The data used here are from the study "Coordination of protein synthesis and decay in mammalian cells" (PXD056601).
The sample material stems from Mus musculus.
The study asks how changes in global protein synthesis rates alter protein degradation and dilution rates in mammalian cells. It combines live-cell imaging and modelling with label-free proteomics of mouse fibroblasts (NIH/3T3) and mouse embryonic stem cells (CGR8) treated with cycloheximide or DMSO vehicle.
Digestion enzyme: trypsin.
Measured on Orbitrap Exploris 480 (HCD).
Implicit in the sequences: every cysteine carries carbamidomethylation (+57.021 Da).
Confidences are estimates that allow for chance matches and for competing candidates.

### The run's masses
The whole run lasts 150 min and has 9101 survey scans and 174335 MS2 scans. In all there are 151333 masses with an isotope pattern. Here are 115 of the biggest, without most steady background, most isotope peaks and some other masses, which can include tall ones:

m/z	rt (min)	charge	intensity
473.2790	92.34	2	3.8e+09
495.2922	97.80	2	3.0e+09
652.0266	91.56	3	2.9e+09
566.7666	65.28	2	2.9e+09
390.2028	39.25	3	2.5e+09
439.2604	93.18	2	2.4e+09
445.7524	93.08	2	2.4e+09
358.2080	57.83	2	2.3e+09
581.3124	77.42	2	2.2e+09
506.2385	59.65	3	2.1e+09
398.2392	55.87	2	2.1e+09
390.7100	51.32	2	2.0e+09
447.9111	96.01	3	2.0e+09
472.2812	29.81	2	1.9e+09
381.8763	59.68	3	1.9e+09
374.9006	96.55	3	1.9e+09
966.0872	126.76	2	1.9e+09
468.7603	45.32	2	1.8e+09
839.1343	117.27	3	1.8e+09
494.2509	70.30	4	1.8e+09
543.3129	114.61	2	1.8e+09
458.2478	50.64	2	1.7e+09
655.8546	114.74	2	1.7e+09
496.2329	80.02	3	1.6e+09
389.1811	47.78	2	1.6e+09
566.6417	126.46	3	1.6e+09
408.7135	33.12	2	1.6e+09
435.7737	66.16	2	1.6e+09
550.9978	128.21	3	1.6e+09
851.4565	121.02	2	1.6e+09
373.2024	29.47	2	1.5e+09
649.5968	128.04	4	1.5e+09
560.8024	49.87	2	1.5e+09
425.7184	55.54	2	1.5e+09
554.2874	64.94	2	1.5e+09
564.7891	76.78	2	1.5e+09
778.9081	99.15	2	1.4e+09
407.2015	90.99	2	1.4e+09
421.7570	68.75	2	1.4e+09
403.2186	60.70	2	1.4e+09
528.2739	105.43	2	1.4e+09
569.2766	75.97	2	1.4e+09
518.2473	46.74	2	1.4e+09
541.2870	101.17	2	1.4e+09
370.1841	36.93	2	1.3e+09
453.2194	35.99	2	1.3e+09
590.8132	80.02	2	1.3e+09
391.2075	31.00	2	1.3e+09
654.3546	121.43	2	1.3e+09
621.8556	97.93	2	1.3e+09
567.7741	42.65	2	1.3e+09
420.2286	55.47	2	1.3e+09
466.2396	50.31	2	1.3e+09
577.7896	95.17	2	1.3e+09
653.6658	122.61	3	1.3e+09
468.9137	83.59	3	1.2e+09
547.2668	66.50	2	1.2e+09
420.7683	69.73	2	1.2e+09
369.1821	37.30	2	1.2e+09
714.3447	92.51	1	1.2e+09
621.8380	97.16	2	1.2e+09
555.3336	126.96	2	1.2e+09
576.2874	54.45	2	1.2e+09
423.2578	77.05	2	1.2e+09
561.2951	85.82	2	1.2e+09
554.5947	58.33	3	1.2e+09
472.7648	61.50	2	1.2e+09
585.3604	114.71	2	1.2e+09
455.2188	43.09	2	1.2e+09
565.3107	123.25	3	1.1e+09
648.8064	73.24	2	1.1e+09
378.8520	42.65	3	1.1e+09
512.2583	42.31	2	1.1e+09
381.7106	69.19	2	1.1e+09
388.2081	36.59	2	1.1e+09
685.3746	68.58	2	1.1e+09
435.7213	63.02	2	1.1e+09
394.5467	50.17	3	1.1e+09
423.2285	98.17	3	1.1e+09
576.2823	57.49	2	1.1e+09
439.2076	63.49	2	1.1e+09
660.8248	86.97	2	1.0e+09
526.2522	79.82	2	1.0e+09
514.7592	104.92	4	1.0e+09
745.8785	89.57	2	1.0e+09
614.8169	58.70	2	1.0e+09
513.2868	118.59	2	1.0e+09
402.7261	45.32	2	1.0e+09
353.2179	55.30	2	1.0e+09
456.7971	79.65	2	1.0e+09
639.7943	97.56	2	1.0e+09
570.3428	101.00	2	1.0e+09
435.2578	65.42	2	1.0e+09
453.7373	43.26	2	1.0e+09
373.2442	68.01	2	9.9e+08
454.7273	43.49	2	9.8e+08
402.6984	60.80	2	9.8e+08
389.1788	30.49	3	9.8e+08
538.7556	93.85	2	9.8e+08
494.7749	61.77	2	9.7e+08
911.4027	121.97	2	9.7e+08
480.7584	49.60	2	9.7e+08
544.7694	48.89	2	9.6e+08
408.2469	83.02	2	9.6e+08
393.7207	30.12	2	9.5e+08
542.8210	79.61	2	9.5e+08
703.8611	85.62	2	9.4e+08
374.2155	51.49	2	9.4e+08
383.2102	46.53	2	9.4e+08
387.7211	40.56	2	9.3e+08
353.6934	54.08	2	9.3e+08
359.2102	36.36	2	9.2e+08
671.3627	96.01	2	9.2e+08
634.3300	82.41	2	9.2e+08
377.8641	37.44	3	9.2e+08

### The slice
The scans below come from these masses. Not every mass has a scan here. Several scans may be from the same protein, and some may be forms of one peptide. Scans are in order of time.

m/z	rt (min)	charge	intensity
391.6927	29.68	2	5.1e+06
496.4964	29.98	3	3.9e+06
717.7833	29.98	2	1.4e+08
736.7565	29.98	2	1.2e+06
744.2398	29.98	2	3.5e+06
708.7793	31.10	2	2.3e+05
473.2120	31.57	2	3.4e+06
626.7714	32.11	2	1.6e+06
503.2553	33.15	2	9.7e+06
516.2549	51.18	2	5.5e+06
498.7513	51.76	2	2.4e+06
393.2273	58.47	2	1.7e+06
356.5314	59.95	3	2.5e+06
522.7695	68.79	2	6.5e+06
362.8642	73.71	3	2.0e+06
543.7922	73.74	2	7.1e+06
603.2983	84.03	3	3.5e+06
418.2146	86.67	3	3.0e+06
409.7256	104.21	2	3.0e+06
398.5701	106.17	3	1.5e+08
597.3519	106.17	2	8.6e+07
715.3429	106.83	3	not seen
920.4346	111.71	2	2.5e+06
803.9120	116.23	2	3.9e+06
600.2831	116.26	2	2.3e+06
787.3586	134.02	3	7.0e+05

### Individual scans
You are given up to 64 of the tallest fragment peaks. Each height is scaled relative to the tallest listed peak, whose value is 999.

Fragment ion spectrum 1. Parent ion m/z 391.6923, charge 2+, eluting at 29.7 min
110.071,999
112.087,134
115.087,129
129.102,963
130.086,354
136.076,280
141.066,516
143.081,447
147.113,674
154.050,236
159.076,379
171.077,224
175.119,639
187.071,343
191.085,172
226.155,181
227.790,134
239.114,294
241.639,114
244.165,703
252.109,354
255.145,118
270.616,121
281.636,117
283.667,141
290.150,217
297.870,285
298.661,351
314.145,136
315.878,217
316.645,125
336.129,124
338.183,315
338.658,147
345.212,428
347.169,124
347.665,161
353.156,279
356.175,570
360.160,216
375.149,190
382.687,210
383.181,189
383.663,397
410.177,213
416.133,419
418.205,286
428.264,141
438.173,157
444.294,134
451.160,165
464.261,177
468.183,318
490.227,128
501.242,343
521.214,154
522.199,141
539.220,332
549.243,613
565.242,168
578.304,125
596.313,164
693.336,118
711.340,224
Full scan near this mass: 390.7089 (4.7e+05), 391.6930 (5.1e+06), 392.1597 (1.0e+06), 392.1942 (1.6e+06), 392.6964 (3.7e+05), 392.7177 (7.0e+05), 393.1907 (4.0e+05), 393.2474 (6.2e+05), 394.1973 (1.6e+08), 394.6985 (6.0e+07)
Proposed peptide: SQHDAPK
Conf.: 85%
Could also be: none
Fragment matches: 110.071 -> imm(H); 129.102 -> y1-H2O; 130.086 -> y1-NH3; 147.113 -> y1; 226.155 -> y2-H2O; 244.165 -> y2; 336.129 -> b3-NH3; 353.156 -> b3; 382.687 -> prec-H2O 2+; 383.181 -> prec-NH3 2+; 451.160 -> b4-NH3; 468.183 -> b4; 521.214 -> b5-H2O; 522.199 -> b5-NH3; 539.220 -> b5

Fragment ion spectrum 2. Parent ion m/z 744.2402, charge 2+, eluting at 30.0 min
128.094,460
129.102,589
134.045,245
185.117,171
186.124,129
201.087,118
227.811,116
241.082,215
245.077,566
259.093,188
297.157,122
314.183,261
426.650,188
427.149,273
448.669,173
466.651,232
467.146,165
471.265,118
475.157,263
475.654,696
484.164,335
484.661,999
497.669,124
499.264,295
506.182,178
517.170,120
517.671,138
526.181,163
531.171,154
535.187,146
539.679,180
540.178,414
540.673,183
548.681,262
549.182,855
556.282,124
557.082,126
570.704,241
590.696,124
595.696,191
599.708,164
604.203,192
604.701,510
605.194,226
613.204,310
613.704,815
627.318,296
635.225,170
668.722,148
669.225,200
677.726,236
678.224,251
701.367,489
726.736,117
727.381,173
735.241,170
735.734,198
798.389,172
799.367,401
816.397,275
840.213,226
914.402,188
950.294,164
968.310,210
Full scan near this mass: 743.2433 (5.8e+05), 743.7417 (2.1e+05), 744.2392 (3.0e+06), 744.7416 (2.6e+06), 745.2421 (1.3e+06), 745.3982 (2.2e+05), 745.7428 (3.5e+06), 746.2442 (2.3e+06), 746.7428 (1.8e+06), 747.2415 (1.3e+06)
Proposed peptide: KGQGGAGAGDDEEED and an iron(III) ion in place of three protons (+52.911 Da), position not fixed by the fragments
Conf.: 90%
Could also be: none
Fragment matches: 134.045 -> y1; 186.124 -> b2; 245.077 -> y2-H2O; 297.157 -> b3-NH3; 314.183 -> b3; 471.265 -> a6; 499.264 -> b6; 539.679 -> b12-H2O 2+; 548.681 -> b12 2+; 556.282 -> b7; 604.203 -> b13-H2O 2+; 613.204 -> b13 2+; 627.318 -> b8; 668.722 -> b14-H2O 2+; 669.225 -> b14-H2O 2+ isotope; 677.726 -> b14 2+; 678.224 -> b14 2+ isotope; 735.241 -> prec-H2O 2+; 735.734 -> prec-NH3 2+; 799.367 -> b10; 914.402 -> b11

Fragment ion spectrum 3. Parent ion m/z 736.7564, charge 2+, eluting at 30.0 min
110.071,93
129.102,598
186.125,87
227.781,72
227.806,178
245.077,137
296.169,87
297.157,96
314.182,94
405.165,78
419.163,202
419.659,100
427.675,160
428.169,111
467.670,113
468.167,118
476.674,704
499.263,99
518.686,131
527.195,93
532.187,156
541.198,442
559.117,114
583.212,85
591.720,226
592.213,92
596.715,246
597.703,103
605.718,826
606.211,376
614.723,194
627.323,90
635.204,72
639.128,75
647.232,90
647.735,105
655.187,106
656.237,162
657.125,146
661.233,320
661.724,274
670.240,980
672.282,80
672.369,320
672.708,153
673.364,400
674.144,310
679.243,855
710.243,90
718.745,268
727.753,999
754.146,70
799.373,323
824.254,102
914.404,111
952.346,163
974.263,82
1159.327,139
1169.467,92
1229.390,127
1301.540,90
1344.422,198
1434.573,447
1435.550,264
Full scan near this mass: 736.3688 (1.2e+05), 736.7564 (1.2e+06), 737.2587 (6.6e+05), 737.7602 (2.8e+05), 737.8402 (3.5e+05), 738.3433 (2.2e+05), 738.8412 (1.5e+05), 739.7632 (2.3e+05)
Proposed peptide: none found

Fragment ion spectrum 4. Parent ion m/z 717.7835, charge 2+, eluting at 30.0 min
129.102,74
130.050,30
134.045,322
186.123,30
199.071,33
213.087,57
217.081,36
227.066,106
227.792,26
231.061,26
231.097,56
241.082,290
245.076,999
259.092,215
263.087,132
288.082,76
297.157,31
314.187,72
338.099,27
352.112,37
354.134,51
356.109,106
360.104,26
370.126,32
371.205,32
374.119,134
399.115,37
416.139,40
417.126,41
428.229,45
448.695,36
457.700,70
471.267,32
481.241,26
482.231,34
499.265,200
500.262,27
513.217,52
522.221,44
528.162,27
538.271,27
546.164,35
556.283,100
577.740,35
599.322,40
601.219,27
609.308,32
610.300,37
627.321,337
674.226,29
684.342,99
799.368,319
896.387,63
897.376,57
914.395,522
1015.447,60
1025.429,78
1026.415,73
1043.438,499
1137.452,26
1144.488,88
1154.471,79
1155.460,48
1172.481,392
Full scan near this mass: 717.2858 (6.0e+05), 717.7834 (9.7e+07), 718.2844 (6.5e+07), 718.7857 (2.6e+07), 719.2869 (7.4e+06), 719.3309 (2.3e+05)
Compared with scan 2, the neutral mass is about 52.91 Da lighter. Recurring here: that scan's b2, b6, b7, b8, b10, b11 and y1. Shifted by that mass, divided by the ion's charge: scan 2's b12 2+ to 522.221.
Proposed peptide: KGQGGAGAGDDEEED
Conf.: 99%
Could also be: none
Fragment matches: 134.045 -> y1; 186.123 -> b2; 231.061 -> int DD; 231.097 -> int EE-CO; 241.082 -> int EE-H2O; 245.076 -> y2-H2O; 259.092 -> int EE; 263.087 -> y2; 288.082 -> int GDD; 297.157 -> b3-NH3; 360.104 -> int DDE; 371.205 -> b4; 374.119 -> y3-H2O; 417.126 -> int GDDE; 428.229 -> b5; 448.695 -> b11-H2O 2+; 457.700 -> b11 2+; 471.267 -> a6; 482.231 -> b6-NH3; 499.265 -> b6; 513.217 -> b12-H2O 2+; 522.221 -> b12 2+; 538.271 -> b7-H2O; 556.283 -> b7; 577.740 -> b13-H2O 2+; 599.322 -> a8; 609.308 -> b8-H2O; 627.321 -> b8; 684.342 -> b9; 799.368 -> b10; 896.387 -> b11-H2O; 897.376 -> b11-NH3; 914.395 -> b11; 1015.447 -> a12; 1025.429 -> b12-H2O; 1026.415 -> b12-NH3; 1043.438 -> b12; 1144.488 -> a13; 1154.471 -> b13-H2O; 1155.460 -> b13-NH3; 1172.481 -> b13

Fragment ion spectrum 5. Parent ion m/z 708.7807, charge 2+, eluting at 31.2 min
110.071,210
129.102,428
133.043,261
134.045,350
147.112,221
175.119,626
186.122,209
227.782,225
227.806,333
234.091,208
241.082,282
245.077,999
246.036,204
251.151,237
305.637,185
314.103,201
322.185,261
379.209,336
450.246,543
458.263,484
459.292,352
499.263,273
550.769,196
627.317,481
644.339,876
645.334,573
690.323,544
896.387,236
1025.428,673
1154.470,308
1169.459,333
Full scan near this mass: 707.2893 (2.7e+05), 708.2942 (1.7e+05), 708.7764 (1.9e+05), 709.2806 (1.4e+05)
Proposed peptide: KGQGGAGAGD(-h2o)DEEED
Conf.: 45%
Could also be: KGQGGAGAGDD(-h2o)EEED (40%)
The peaks do not settle the modification site.
Fragment matches under the best match: 134.045 -> y1; 186.122 -> b2; 245.077 -> y2-H2O; 499.263 -> b6; 627.317 -> b8; 896.387 -> b11; 1025.428 -> b12; 1154.470 -> b13

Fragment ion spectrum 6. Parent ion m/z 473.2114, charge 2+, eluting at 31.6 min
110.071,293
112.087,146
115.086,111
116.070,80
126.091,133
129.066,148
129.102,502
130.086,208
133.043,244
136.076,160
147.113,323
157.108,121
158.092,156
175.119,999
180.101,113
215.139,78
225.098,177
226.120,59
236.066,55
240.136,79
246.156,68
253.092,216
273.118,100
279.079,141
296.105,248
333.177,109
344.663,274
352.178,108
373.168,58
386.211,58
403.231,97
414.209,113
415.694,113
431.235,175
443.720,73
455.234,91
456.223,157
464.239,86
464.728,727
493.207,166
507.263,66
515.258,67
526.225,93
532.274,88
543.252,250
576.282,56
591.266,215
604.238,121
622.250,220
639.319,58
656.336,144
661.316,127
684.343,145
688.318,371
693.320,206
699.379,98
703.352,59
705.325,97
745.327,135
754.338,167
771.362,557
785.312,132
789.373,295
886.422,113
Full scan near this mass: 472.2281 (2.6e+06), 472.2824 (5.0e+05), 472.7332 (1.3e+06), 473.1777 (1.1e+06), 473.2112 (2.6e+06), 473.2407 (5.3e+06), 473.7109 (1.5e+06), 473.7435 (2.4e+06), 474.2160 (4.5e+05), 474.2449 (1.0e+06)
Proposed peptide: GAEPCGGAAR
Conf.: 99%
Could also be: none
Fragment matches: 112.087 -> imm(R-NH3); 129.066 -> b2; 133.043 -> imm(C(cam)); 157.108 -> y1-H2O; 158.092 -> y1-NH3; 175.119 -> y1; 246.156 -> y2; 344.663 -> y7 2+; 414.209 -> y5-NH3; 431.235 -> y5; 591.266 -> y6; 688.318 -> y7
Likely co-fragmented peptide: CYECGEK [z=2] - 147.113 -> y1; 333.177 -> y3; 493.207 -> y4; 622.250 -> y5; 785.312 -> y6

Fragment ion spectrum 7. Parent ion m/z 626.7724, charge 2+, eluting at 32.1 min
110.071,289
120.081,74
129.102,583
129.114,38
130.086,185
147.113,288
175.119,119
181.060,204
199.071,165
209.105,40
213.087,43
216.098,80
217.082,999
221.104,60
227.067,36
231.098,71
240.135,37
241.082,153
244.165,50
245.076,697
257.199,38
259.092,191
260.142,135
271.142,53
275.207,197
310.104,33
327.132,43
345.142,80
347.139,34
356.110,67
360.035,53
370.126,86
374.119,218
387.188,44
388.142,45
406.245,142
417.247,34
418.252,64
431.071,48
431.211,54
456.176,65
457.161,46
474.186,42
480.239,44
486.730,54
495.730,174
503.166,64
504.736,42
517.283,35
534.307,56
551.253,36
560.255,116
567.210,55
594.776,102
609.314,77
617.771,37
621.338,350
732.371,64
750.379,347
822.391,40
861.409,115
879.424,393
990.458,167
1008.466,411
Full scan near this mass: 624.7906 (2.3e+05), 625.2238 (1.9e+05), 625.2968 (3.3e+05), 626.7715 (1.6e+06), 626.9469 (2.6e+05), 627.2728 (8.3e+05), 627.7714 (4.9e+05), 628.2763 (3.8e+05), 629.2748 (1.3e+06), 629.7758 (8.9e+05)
Proposed peptide: DEEEESQMKK
Conf.: 99%
Could also be: none
Fragment matches: 129.102 -> y1-H2O; 130.086 -> y1-NH3; 147.113 -> y1; 216.098 -> int SQ; 217.082 -> a2; 227.067 -> b2-H2O; 231.098 -> int EE-CO; 241.082 -> int EE-H2O; 245.076 -> b2; 257.199 -> y2-H2O; 259.092 -> int EE; 260.142 -> int MK; 275.207 -> y2; 327.132 -> int ESQ-H2O; 345.142 -> int ESQ; 347.139 -> int SQM; 356.110 -> b3-H2O; 374.119 -> b3; 406.245 -> y3; 431.211 -> y7-H2O 2+; 474.186 -> int EESQ; 495.730 -> y8-H2O 2+; 503.166 -> b4; 504.736 -> y8 2+; 517.283 -> y4-NH3; 534.307 -> y4; 560.255 -> y9-H2O 2+; 617.771 -> prec-H2O 2+; 621.338 -> y5; 732.371 -> y6-H2O; 750.379 -> y6; 861.409 -> y7-H2O; 879.424 -> y7; 990.458 -> y8-H2O; 1008.466 -> y8

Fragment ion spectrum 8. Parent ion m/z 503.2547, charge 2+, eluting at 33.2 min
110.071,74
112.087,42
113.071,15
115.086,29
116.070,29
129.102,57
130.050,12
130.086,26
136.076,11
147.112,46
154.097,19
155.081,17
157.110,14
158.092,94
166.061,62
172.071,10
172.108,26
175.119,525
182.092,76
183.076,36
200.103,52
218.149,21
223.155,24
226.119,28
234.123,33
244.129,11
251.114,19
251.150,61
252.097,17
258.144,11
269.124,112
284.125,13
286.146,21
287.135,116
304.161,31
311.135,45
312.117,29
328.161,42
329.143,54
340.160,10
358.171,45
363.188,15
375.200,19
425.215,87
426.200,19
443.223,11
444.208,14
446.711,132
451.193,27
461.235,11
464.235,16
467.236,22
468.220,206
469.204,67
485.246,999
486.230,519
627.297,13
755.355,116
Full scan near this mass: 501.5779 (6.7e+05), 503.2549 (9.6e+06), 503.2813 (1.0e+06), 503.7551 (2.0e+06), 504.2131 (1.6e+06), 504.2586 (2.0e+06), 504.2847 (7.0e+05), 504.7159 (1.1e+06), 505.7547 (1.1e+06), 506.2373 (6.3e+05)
Proposed peptide: IHGAYTSEK
Conf.: 90%
Could also be: none
Fragment matches: 110.071 -> imm(H); 129.102 -> y1-H2O; 130.086 -> y1-NH3; 136.076 -> imm(Y); 147.112 -> y1; 223.155 -> a2; 251.150 -> b2; 258.144 -> y2-H2O; 363.188 -> y3; 446.711 -> y8 2+; 464.235 -> y4; 627.297 -> y5; 755.355 -> y7

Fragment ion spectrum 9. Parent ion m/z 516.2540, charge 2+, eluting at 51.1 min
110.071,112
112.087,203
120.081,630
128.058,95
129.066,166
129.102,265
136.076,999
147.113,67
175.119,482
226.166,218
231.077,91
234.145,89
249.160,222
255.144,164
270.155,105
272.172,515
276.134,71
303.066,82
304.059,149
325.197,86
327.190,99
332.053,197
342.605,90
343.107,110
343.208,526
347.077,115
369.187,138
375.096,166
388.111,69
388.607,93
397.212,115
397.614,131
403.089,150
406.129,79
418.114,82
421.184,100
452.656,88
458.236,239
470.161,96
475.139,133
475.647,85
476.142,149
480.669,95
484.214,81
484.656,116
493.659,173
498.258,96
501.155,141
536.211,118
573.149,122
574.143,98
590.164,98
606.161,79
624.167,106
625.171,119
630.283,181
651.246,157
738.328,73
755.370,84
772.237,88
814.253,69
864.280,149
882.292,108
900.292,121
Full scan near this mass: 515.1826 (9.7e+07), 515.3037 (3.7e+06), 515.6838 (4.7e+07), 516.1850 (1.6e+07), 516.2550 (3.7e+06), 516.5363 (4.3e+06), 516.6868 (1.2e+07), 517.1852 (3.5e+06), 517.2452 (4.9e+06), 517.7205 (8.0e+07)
Proposed peptide: YLQETYSK
Conf.: 99%
Could also be: none
Fragment matches: 129.102 -> y1-H2O; 136.076 -> imm(Y); 147.113 -> y1; 234.145 -> y2; 249.160 -> a2; 397.212 -> y3; 498.258 -> y4; 738.328 -> y6-NH3; 755.370 -> y6

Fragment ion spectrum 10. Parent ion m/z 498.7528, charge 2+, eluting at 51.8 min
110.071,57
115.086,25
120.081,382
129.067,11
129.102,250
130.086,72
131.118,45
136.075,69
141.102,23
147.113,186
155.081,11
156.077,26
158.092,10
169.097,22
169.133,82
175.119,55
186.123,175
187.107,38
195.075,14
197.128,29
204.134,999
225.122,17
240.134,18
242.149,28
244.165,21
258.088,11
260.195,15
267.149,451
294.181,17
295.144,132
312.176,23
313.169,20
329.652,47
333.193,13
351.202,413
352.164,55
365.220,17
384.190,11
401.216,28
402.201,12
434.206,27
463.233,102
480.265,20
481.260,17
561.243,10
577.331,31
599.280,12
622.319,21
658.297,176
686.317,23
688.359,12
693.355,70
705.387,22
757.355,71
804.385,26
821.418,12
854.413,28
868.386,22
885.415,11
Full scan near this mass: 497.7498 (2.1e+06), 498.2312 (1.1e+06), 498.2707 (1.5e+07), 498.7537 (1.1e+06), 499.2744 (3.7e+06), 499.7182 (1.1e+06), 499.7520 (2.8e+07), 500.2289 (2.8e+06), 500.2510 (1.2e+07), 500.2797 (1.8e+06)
Proposed peptide: AAPVPCPER
Conf.: 90%
Could also be: none
Fragment matches: 115.086 -> a2; 158.092 -> y1-NH3; 175.119 -> y1; 240.134 -> b3; 329.652 -> y5 2+; 384.190 -> y3-NH3; 401.216 -> y3; 463.233 -> y8 2+; 561.243 -> y4; 658.297 -> y5; 757.355 -> y6; 854.413 -> y7

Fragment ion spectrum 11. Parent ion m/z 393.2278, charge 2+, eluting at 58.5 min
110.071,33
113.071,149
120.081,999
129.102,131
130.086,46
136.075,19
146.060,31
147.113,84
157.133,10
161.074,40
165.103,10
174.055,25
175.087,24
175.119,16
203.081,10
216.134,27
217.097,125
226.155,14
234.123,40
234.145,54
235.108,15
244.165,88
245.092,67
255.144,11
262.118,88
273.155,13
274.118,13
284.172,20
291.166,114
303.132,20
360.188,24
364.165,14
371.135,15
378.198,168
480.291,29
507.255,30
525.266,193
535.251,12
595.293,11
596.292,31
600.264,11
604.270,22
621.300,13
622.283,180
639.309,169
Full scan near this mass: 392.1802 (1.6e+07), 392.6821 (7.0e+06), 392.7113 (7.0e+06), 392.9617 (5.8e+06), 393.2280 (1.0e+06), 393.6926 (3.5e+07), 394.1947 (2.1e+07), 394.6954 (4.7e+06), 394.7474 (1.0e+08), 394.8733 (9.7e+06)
Proposed peptide: no confident match

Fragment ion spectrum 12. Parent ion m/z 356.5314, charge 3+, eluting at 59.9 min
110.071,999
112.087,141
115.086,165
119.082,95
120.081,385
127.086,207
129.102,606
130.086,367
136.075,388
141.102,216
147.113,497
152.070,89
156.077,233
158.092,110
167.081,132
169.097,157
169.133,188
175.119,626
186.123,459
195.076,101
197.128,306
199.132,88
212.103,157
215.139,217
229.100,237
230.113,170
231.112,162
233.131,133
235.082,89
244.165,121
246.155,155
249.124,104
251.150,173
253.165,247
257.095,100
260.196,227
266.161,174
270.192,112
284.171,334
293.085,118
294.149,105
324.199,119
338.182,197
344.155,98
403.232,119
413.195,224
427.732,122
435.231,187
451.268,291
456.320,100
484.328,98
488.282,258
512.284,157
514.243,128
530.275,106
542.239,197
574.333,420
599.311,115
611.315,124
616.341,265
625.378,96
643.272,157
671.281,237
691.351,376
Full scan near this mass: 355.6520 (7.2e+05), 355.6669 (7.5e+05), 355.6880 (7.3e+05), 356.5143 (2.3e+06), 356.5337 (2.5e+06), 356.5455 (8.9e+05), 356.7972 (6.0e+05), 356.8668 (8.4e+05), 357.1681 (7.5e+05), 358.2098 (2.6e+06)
Proposed peptide: TQNVLDLHK
Conf.: 99%
Could also be: none
Fragment matches: 110.071 -> imm(H); 129.102 -> y1-H2O; 130.086 -> y1-NH3; 147.113 -> y1; 199.132 -> y3 2+; 212.103 -> b2-H2O; 230.113 -> b2; 266.161 -> y2-H2O; 284.171 -> y2; 344.155 -> b3; 512.284 -> y4

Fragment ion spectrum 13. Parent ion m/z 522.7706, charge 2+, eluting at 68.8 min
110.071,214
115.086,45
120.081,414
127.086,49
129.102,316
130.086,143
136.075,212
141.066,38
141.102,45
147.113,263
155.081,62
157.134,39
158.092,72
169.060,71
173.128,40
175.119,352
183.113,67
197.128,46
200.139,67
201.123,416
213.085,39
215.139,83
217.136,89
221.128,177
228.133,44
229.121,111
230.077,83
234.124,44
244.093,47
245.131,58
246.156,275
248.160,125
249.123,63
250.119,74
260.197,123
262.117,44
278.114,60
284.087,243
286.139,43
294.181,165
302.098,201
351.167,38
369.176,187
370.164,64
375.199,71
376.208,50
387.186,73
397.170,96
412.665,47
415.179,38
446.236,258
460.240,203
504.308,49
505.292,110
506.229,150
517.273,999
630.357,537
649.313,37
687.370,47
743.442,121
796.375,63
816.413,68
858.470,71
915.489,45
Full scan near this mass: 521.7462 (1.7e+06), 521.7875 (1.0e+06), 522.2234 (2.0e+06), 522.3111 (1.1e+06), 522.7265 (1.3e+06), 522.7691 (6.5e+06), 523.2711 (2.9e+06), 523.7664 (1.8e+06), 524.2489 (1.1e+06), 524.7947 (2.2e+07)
Proposed peptide: EVENVDALR
Conf.: 70%
Could also be: none
Fragment matches: 158.092 -> y1-NH3; 175.119 -> y1; 201.123 -> a2; 229.121 -> b2; 687.370 -> y6; 816.413 -> y7; 915.489 -> y8

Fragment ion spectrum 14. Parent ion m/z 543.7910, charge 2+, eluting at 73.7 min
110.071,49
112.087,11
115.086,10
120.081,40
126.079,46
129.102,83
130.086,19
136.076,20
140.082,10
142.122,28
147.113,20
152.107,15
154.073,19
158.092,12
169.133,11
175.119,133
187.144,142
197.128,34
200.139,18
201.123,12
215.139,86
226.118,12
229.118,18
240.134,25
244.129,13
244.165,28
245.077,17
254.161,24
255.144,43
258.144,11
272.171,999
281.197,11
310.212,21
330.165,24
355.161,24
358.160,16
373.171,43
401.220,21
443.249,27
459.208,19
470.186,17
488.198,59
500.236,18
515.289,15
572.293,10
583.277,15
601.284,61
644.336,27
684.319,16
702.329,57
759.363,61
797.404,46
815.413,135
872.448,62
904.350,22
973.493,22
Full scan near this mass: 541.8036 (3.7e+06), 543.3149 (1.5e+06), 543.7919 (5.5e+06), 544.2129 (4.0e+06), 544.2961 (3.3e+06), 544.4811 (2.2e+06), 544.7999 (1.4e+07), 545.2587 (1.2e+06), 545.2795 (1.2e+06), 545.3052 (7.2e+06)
Proposed peptide: LTLDEKDPR
Conf.: 99%
Could also be: none
Fragment matches: 112.087 -> imm(R-NH3); 158.092 -> y1-NH3; 175.119 -> y1; 187.144 -> a2; 197.128 -> b2-H2O; 201.123 -> int LD-CO; 215.139 -> b2; 229.118 -> int LD; 240.134 -> int EK-H2O; 244.129 -> int KD; 245.077 -> int DE; 254.161 -> y2-H2O; 255.144 -> y2-NH3; 258.144 -> int EK; 272.171 -> y2; 310.212 -> b3-H2O; 330.165 -> int TLD; 355.161 -> int DEK-H2O; 358.160 -> int LDE; 373.171 -> int DEK; 443.249 -> b4; 459.208 -> int TLDE; 488.198 -> int DEKD; 515.289 -> y4; 572.293 -> b5; 644.336 -> y5; 759.363 -> y6; 797.404 -> b7-H2O; 815.413 -> b7; 872.448 -> y7; 973.493 -> y8

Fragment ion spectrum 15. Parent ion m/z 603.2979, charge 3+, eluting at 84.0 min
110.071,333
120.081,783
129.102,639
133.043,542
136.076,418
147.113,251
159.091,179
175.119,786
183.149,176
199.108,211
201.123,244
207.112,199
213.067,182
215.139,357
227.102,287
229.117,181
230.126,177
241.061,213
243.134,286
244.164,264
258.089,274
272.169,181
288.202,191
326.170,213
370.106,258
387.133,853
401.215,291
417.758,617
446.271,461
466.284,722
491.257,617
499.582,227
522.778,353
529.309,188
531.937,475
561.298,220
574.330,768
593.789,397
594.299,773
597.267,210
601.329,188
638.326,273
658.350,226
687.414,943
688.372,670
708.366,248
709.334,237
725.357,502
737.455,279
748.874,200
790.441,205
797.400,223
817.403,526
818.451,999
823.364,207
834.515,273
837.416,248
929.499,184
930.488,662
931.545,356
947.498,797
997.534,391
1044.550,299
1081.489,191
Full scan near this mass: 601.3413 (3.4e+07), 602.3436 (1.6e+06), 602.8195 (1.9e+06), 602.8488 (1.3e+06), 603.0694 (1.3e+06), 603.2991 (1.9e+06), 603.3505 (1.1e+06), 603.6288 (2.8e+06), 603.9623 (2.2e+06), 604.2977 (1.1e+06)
Proposed peptide: VDPPCELPELEKPER
Conf.: 90%
Could also be: none
Fragment matches: 133.043 -> imm(C(cam)); 175.119 -> y1; 401.215 -> y3; 499.582 -> y12 3+; 529.309 -> y4; 531.937 -> y13 3+; 658.350 -> y5; 748.874 -> y12 2+; 797.400 -> y13 2+; 997.534 -> y8
Likely co-fragmented peptide: CPEMLQSLAR [z=2] - 258.089 -> b2; 387.133 -> b3; 446.271 -> y4; 574.330 -> y5; 687.414 -> y6; 818.451 -> y7; 947.498 -> y8; 1044.550 -> y9

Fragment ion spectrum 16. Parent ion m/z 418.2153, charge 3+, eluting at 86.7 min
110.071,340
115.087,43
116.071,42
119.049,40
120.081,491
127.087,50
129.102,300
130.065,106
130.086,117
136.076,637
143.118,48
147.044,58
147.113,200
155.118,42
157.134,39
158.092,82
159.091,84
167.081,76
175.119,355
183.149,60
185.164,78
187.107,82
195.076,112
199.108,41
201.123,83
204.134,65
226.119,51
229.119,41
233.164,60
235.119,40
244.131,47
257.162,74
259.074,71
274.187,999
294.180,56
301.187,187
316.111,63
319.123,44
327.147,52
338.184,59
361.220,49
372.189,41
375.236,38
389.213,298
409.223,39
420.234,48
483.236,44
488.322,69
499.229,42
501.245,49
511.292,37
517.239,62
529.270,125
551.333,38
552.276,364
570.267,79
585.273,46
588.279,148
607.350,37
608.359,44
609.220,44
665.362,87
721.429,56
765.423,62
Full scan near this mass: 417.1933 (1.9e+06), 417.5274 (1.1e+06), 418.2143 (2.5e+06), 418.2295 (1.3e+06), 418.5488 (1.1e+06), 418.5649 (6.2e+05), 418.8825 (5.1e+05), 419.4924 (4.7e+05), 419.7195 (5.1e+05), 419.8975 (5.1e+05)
Proposed peptide: DKWSALYDVR
Conf.: 98%
Could also be: none
Fragment matches: 136.076 -> imm(Y); 158.092 -> y1-NH3; 159.091 -> imm(W); 175.119 -> y1; 226.119 -> b2-H2O; 244.131 -> b2; 257.162 -> y2-NH3; 274.187 -> y2; 372.189 -> y3-NH3; 389.213 -> y3; 499.229 -> b4-H2O; 517.239 -> b4; 552.276 -> y4; 570.267 -> b5-H2O; 588.279 -> b5; 665.362 -> y5

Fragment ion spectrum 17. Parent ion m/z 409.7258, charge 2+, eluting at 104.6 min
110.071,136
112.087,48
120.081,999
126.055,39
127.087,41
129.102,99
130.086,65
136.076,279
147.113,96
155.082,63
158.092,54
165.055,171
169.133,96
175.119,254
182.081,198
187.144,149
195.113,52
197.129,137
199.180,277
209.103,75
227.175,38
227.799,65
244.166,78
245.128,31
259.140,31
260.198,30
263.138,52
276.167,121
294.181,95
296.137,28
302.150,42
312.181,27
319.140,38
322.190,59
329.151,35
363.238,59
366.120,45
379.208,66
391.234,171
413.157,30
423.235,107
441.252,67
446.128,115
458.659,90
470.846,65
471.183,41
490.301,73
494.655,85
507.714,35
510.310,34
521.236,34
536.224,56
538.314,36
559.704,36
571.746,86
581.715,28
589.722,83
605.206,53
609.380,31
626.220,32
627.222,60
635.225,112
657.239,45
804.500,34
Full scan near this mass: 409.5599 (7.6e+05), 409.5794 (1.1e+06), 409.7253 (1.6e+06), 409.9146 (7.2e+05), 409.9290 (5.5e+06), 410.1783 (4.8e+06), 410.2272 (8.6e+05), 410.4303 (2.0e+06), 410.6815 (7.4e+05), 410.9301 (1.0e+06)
Proposed peptide: VPPPVFY
Conf.: 95%
Could also be: none
Fragment matches: 120.081 -> imm(F); 136.076 -> imm(Y); 169.133 -> a2; 182.081 -> y1; 197.129 -> b2; 276.167 -> b3-H2O; 294.181 -> b3; 329.151 -> y2; 363.238 -> a4; 391.234 -> b4; 441.252 -> int PPVF; 490.301 -> b5

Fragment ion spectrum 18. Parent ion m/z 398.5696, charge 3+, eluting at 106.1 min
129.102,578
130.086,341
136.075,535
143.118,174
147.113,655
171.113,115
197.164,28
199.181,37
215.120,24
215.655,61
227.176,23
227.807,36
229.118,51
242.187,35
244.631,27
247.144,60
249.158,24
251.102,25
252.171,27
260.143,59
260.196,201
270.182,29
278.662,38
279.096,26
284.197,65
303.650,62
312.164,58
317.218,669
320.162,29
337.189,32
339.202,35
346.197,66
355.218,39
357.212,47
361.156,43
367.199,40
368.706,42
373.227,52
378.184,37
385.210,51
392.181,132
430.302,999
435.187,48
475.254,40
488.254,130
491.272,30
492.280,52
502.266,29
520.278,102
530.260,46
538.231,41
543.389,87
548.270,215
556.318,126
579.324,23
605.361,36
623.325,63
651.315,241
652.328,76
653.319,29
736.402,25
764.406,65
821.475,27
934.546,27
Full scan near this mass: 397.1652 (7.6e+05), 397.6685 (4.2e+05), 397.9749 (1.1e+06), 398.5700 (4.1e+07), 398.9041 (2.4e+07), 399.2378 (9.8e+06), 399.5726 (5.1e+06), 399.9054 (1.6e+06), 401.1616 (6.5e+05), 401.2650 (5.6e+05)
Proposed peptide: MKLDYILGLK
Conf.: 99%
Could also be: none
Fragment matches: 129.102 -> y1-H2O; 130.086 -> y1-NH3; 136.075 -> imm(Y); 143.118 -> int LG-CO; 147.113 -> y1; 171.113 -> int LG; 199.181 -> int IL-CO; 215.655 -> y4 2+; 227.176 -> int IL; 229.118 -> int LD; 242.187 -> y2-H2O; 244.631 -> b4 2+; 251.102 -> int DY-CO; 260.143 -> b2; 260.196 -> y2; 279.096 -> int DY; 284.197 -> int ILG; 317.218 -> y3; 355.218 -> b3-H2O; 357.212 -> int KLD; 373.227 -> b3; 392.181 -> int LDY; 430.302 -> y4; 488.254 -> b4; 520.278 -> int KLDY; 543.389 -> y5; 623.325 -> a5; 651.315 -> b5; 736.402 -> a6; 764.406 -> b6; 821.475 -> y7

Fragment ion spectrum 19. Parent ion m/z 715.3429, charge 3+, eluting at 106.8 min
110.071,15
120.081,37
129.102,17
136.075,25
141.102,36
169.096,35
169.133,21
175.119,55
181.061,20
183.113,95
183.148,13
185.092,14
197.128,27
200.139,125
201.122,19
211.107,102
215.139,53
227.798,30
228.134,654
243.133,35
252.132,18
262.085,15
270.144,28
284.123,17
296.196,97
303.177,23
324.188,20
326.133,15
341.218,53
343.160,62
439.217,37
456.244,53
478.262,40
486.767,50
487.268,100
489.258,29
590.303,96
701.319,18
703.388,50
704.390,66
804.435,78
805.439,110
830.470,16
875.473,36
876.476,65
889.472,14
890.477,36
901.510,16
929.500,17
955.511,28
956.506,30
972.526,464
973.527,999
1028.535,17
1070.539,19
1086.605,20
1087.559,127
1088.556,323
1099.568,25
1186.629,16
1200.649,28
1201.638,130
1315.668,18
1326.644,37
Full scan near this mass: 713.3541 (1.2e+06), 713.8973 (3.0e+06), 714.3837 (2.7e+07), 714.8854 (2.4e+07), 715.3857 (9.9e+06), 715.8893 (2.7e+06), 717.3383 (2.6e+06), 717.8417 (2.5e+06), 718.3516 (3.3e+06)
Proposed peptide: not identified
Several fragments fit a peptide of similar m/z: LNIDPATITWQR [z=2] - 175.119 -> y1; 228.134 -> b2; 303.177 -> y2; 341.218 -> b3; 456.244 -> b4; 489.258 -> y3; 590.303 -> y4; 703.388 -> y5; 804.435 -> y6; 875.473 -> y7; 972.526 -> y8; 1087.559 -> y9

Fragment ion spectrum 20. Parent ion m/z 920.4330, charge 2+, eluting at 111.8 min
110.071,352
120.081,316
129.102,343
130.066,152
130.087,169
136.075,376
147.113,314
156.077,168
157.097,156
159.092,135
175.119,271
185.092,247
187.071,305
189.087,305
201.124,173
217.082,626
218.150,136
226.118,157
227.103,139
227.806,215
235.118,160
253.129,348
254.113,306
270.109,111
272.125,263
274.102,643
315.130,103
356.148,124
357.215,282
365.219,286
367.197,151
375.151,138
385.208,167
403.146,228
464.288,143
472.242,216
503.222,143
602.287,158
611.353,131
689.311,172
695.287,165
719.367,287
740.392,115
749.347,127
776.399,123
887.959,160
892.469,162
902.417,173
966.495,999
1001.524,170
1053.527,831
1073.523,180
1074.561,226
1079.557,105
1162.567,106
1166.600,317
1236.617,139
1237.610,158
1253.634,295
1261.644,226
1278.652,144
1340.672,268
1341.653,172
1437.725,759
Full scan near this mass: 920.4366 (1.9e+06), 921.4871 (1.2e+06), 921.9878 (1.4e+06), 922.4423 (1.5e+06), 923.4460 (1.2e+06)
Proposed peptide: SEGEPSSLSPEEFVFAK
Conf.: 99%
Could also be: none
Fragment matches: 120.081 -> imm(F); 129.102 -> y1-H2O; 130.087 -> y1-NH3; 147.113 -> y1; 157.097 -> int PS-CO; 185.092 -> int PS; 187.071 -> int EG; 189.087 -> a2; 201.124 -> y2-NH3; 217.082 -> b2; 218.150 -> y2; 227.103 -> int EP; 254.113 -> int PSS-H2O; 272.125 -> int PSS; 274.102 -> b3; 356.148 -> int PEE; 365.219 -> y3; 375.151 -> a4; 385.208 -> int PSSL; 403.146 -> b4; 464.288 -> y4; 472.242 -> int PSSLS; 611.353 -> y5; 719.367 -> y13 2+; 740.392 -> y6; 749.347 -> int PEEFVF; 966.495 -> y8; 1053.527 -> y9; 1166.600 -> y10; 1236.617 -> y11-NH3; 1237.610 -> y11-NH3 isotope; 1253.634 -> y11; 1340.672 -> y12; 1437.725 -> y13

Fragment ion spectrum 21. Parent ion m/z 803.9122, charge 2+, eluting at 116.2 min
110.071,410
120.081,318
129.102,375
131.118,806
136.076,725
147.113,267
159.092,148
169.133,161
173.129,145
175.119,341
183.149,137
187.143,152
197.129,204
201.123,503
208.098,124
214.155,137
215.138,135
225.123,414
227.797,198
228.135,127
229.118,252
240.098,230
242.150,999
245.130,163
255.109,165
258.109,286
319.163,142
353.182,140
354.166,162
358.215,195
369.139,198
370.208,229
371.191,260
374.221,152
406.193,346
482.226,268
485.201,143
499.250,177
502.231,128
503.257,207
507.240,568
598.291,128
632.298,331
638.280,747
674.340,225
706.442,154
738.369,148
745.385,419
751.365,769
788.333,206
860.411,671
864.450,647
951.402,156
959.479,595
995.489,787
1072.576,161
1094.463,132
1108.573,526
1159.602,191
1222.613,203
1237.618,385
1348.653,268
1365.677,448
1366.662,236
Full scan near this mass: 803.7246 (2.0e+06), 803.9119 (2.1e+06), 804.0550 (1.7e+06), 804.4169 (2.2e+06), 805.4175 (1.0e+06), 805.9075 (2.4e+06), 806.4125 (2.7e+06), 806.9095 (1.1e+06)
Proposed peptide: LQQELMILMTSGDK
Conf.: 99%
Could also be: none
Fragment matches: 129.102 -> y1-H2O; 147.113 -> y1; 214.155 -> a2; 225.123 -> b2-NH3; 240.098 -> int QE-H2O; 242.150 -> b2; 245.130 -> int LM; 258.109 -> int QE; 319.163 -> y3; 353.182 -> b3-NH3; 358.215 -> int LMI; 370.208 -> b3; 371.191 -> int QEL; 406.193 -> y4; 482.226 -> b4-NH3; 499.250 -> b4; 502.231 -> int QELM; 507.240 -> y5; 638.280 -> y6; 674.340 -> y12-H2O 2+; 738.369 -> y13-H2O 2+; 751.365 -> y7; 864.450 -> y8; 995.489 -> y9; 1108.573 -> y10; 1237.618 -> y11; 1348.653 -> y12-NH3; 1365.677 -> y12

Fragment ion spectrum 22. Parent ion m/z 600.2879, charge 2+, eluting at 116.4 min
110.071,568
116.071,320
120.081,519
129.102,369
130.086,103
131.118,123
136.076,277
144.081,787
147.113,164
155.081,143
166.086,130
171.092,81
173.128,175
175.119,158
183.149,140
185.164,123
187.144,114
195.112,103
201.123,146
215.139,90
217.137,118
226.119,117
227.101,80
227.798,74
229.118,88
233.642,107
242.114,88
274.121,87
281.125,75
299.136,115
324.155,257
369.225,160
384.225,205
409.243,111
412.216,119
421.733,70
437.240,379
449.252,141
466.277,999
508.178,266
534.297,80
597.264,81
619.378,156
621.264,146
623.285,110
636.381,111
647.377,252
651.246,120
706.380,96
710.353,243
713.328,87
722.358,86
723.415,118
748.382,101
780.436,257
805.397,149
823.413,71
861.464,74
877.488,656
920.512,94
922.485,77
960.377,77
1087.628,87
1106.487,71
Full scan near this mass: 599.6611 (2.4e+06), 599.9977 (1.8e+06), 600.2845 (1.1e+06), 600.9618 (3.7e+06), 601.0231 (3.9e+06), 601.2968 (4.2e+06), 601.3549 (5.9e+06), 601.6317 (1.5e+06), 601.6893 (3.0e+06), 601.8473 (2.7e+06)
Proposed peptide: unidentified
Several fragments fit a peptide of similar m/z: LCPPELPIPGSGLPPPR [z=3] - 175.119 -> y1; 274.121 -> b2; 369.225 -> y3; 466.277 -> y4; 636.381 -> y6; 710.353 -> b6; 723.415 -> y7; 780.436 -> y8; 877.488 -> y9; 1087.628 -> y11

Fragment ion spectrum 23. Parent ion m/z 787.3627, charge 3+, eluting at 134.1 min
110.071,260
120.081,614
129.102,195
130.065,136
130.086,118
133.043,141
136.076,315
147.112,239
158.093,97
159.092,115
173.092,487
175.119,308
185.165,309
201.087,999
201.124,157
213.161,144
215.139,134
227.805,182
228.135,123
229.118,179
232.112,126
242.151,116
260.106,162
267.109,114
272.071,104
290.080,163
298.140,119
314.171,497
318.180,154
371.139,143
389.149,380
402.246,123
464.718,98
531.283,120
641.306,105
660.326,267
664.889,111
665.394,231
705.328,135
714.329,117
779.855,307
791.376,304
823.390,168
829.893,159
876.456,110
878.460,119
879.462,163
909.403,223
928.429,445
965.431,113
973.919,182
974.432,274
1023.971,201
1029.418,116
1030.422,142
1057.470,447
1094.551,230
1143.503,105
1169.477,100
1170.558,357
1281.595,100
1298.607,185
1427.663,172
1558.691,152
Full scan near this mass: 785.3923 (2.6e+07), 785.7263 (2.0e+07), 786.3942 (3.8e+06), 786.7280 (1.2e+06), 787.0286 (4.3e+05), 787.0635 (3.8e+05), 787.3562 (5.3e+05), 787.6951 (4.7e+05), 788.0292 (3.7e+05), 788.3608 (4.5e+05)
Proposed peptide: AEIVECVMEQLEHMEENLR selected as M+1
Conf.: 99%
Could also be: none
Fragment matches: 110.071 -> imm(H); 133.043 -> imm(C(cam)); 158.093 -> y1-NH3; 173.092 -> a2; 175.119 -> y1; 185.165 -> int IV-CO; 201.087 -> b2; 201.124 -> int VE-CO; 213.161 -> int IV; 228.135 -> int NL; 229.118 -> int VE; 232.112 -> int CV-CO; 242.151 -> int QL; 260.106 -> int CV; 267.109 -> int EH; 272.071 -> int EC-H2O; 290.080 -> int EC; 314.171 -> b3; 371.139 -> int VEC-H2O; 389.149 -> int VEC; 402.246 -> y3; 464.718 -> y7 2+; 531.283 -> y4; 641.306 -> y10-NH3 2+; 660.326 -> y5; 705.328 -> y11-H2O 2+; 714.329 -> y11 2+; 779.855 -> y12 2+; 791.376 -> y6; 909.403 -> y14 2+; 928.429 -> y7; 973.919 -> y15 2+; 1057.470 -> y8; 1170.558 -> y9; 1281.595 -> y10-NH3; 1298.607 -> y10; 1427.663 -> y11; 1558.691 -> y12

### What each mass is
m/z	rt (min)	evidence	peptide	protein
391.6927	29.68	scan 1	SQHDAPK	Dhcr7
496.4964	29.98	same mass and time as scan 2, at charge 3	KGQGGAGAGDDEEED with an iron(III) ion in place of three protons (+52.911 Da) (unlocalised)	Rps9
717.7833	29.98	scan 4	KGQGGAGAGDDEEED	Rps9
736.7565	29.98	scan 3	no label	-
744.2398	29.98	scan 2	KGQGGAGAGDDEEED with an iron(III) ion in place of three protons (+52.911 Da); the site is not settled	Rps9
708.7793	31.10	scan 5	KGQGGAGAGD(-h2o)DEEED (site uncertain)	Rps9
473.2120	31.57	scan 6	GAEPCGGAAR	Ube2c
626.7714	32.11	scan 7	DEEEESQMKK	Dbn1
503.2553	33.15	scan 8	IHGAYTSEK	Gnl1
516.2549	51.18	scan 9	YLQETYSK	Ube2c
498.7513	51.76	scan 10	AAPVPCPER	Champ1
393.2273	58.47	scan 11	no label	-
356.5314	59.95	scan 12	TQNVLDLHK	Sgo2a
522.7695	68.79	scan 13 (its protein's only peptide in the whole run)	EVENVDALR (uncertain)	Dnah7c, if the peptide is right (rests on one peptide)
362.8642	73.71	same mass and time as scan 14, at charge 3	LTLDEKDPR	Rps9
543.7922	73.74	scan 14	LTLDEKDPR	Rps9
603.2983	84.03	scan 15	VDPPCELPELEKPER	Champ1
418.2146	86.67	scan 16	DKWSALYDVR	Ube2c
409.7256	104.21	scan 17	VPPPVFY	Dbn1
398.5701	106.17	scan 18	MKLDYILGLK	Rps9
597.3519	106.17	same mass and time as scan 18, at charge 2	MKLDYILGLK	Rps9
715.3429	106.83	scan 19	no label	-
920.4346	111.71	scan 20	SEGEPSSLSPEEFVFAK	Gins4
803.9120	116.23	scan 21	LQQELMILMTSGDK	Ube2c
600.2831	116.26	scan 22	no label	-
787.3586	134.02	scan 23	AEIVECVMEQLEHMEENLR selected as M+1	Gins4

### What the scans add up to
- Scans 2, 4, 5, 14 and 18: 3 peptides of Small ribosomal subunit protein uS4 (Rps9, Q6ZWN5). These scans cover residues 61-69, 92-101 and 180-194 of its 194 residues.
- Scans 6, 9, 16 and 21: 4 peptides of Ubiquitin-conjugating enzyme E2 C (Ube2c, Q9D1C1). These scans cover residues 19-28, 35-48, 120-129 and 165-172 of its 179 residues.
- Scans 7 and 17: 2 peptides of Drebrin (Dbn1, Q9QXS6). These scans cover residues 262-271 and 673-679 of its 706 residues.
- Scans 10 and 15: 2 peptides of Chromosome alignment-maintaining phosphoprotein 1 (Champ1, Q8K327). These scans cover residues 178-201 of its 802 residues.
- Scans 20 and 23: 2 peptides of DNA replication complex GINS protein SLD5 (Gins4, Q99LZ3). These scans cover residues 48-66 and 115-131 of its 223 residues.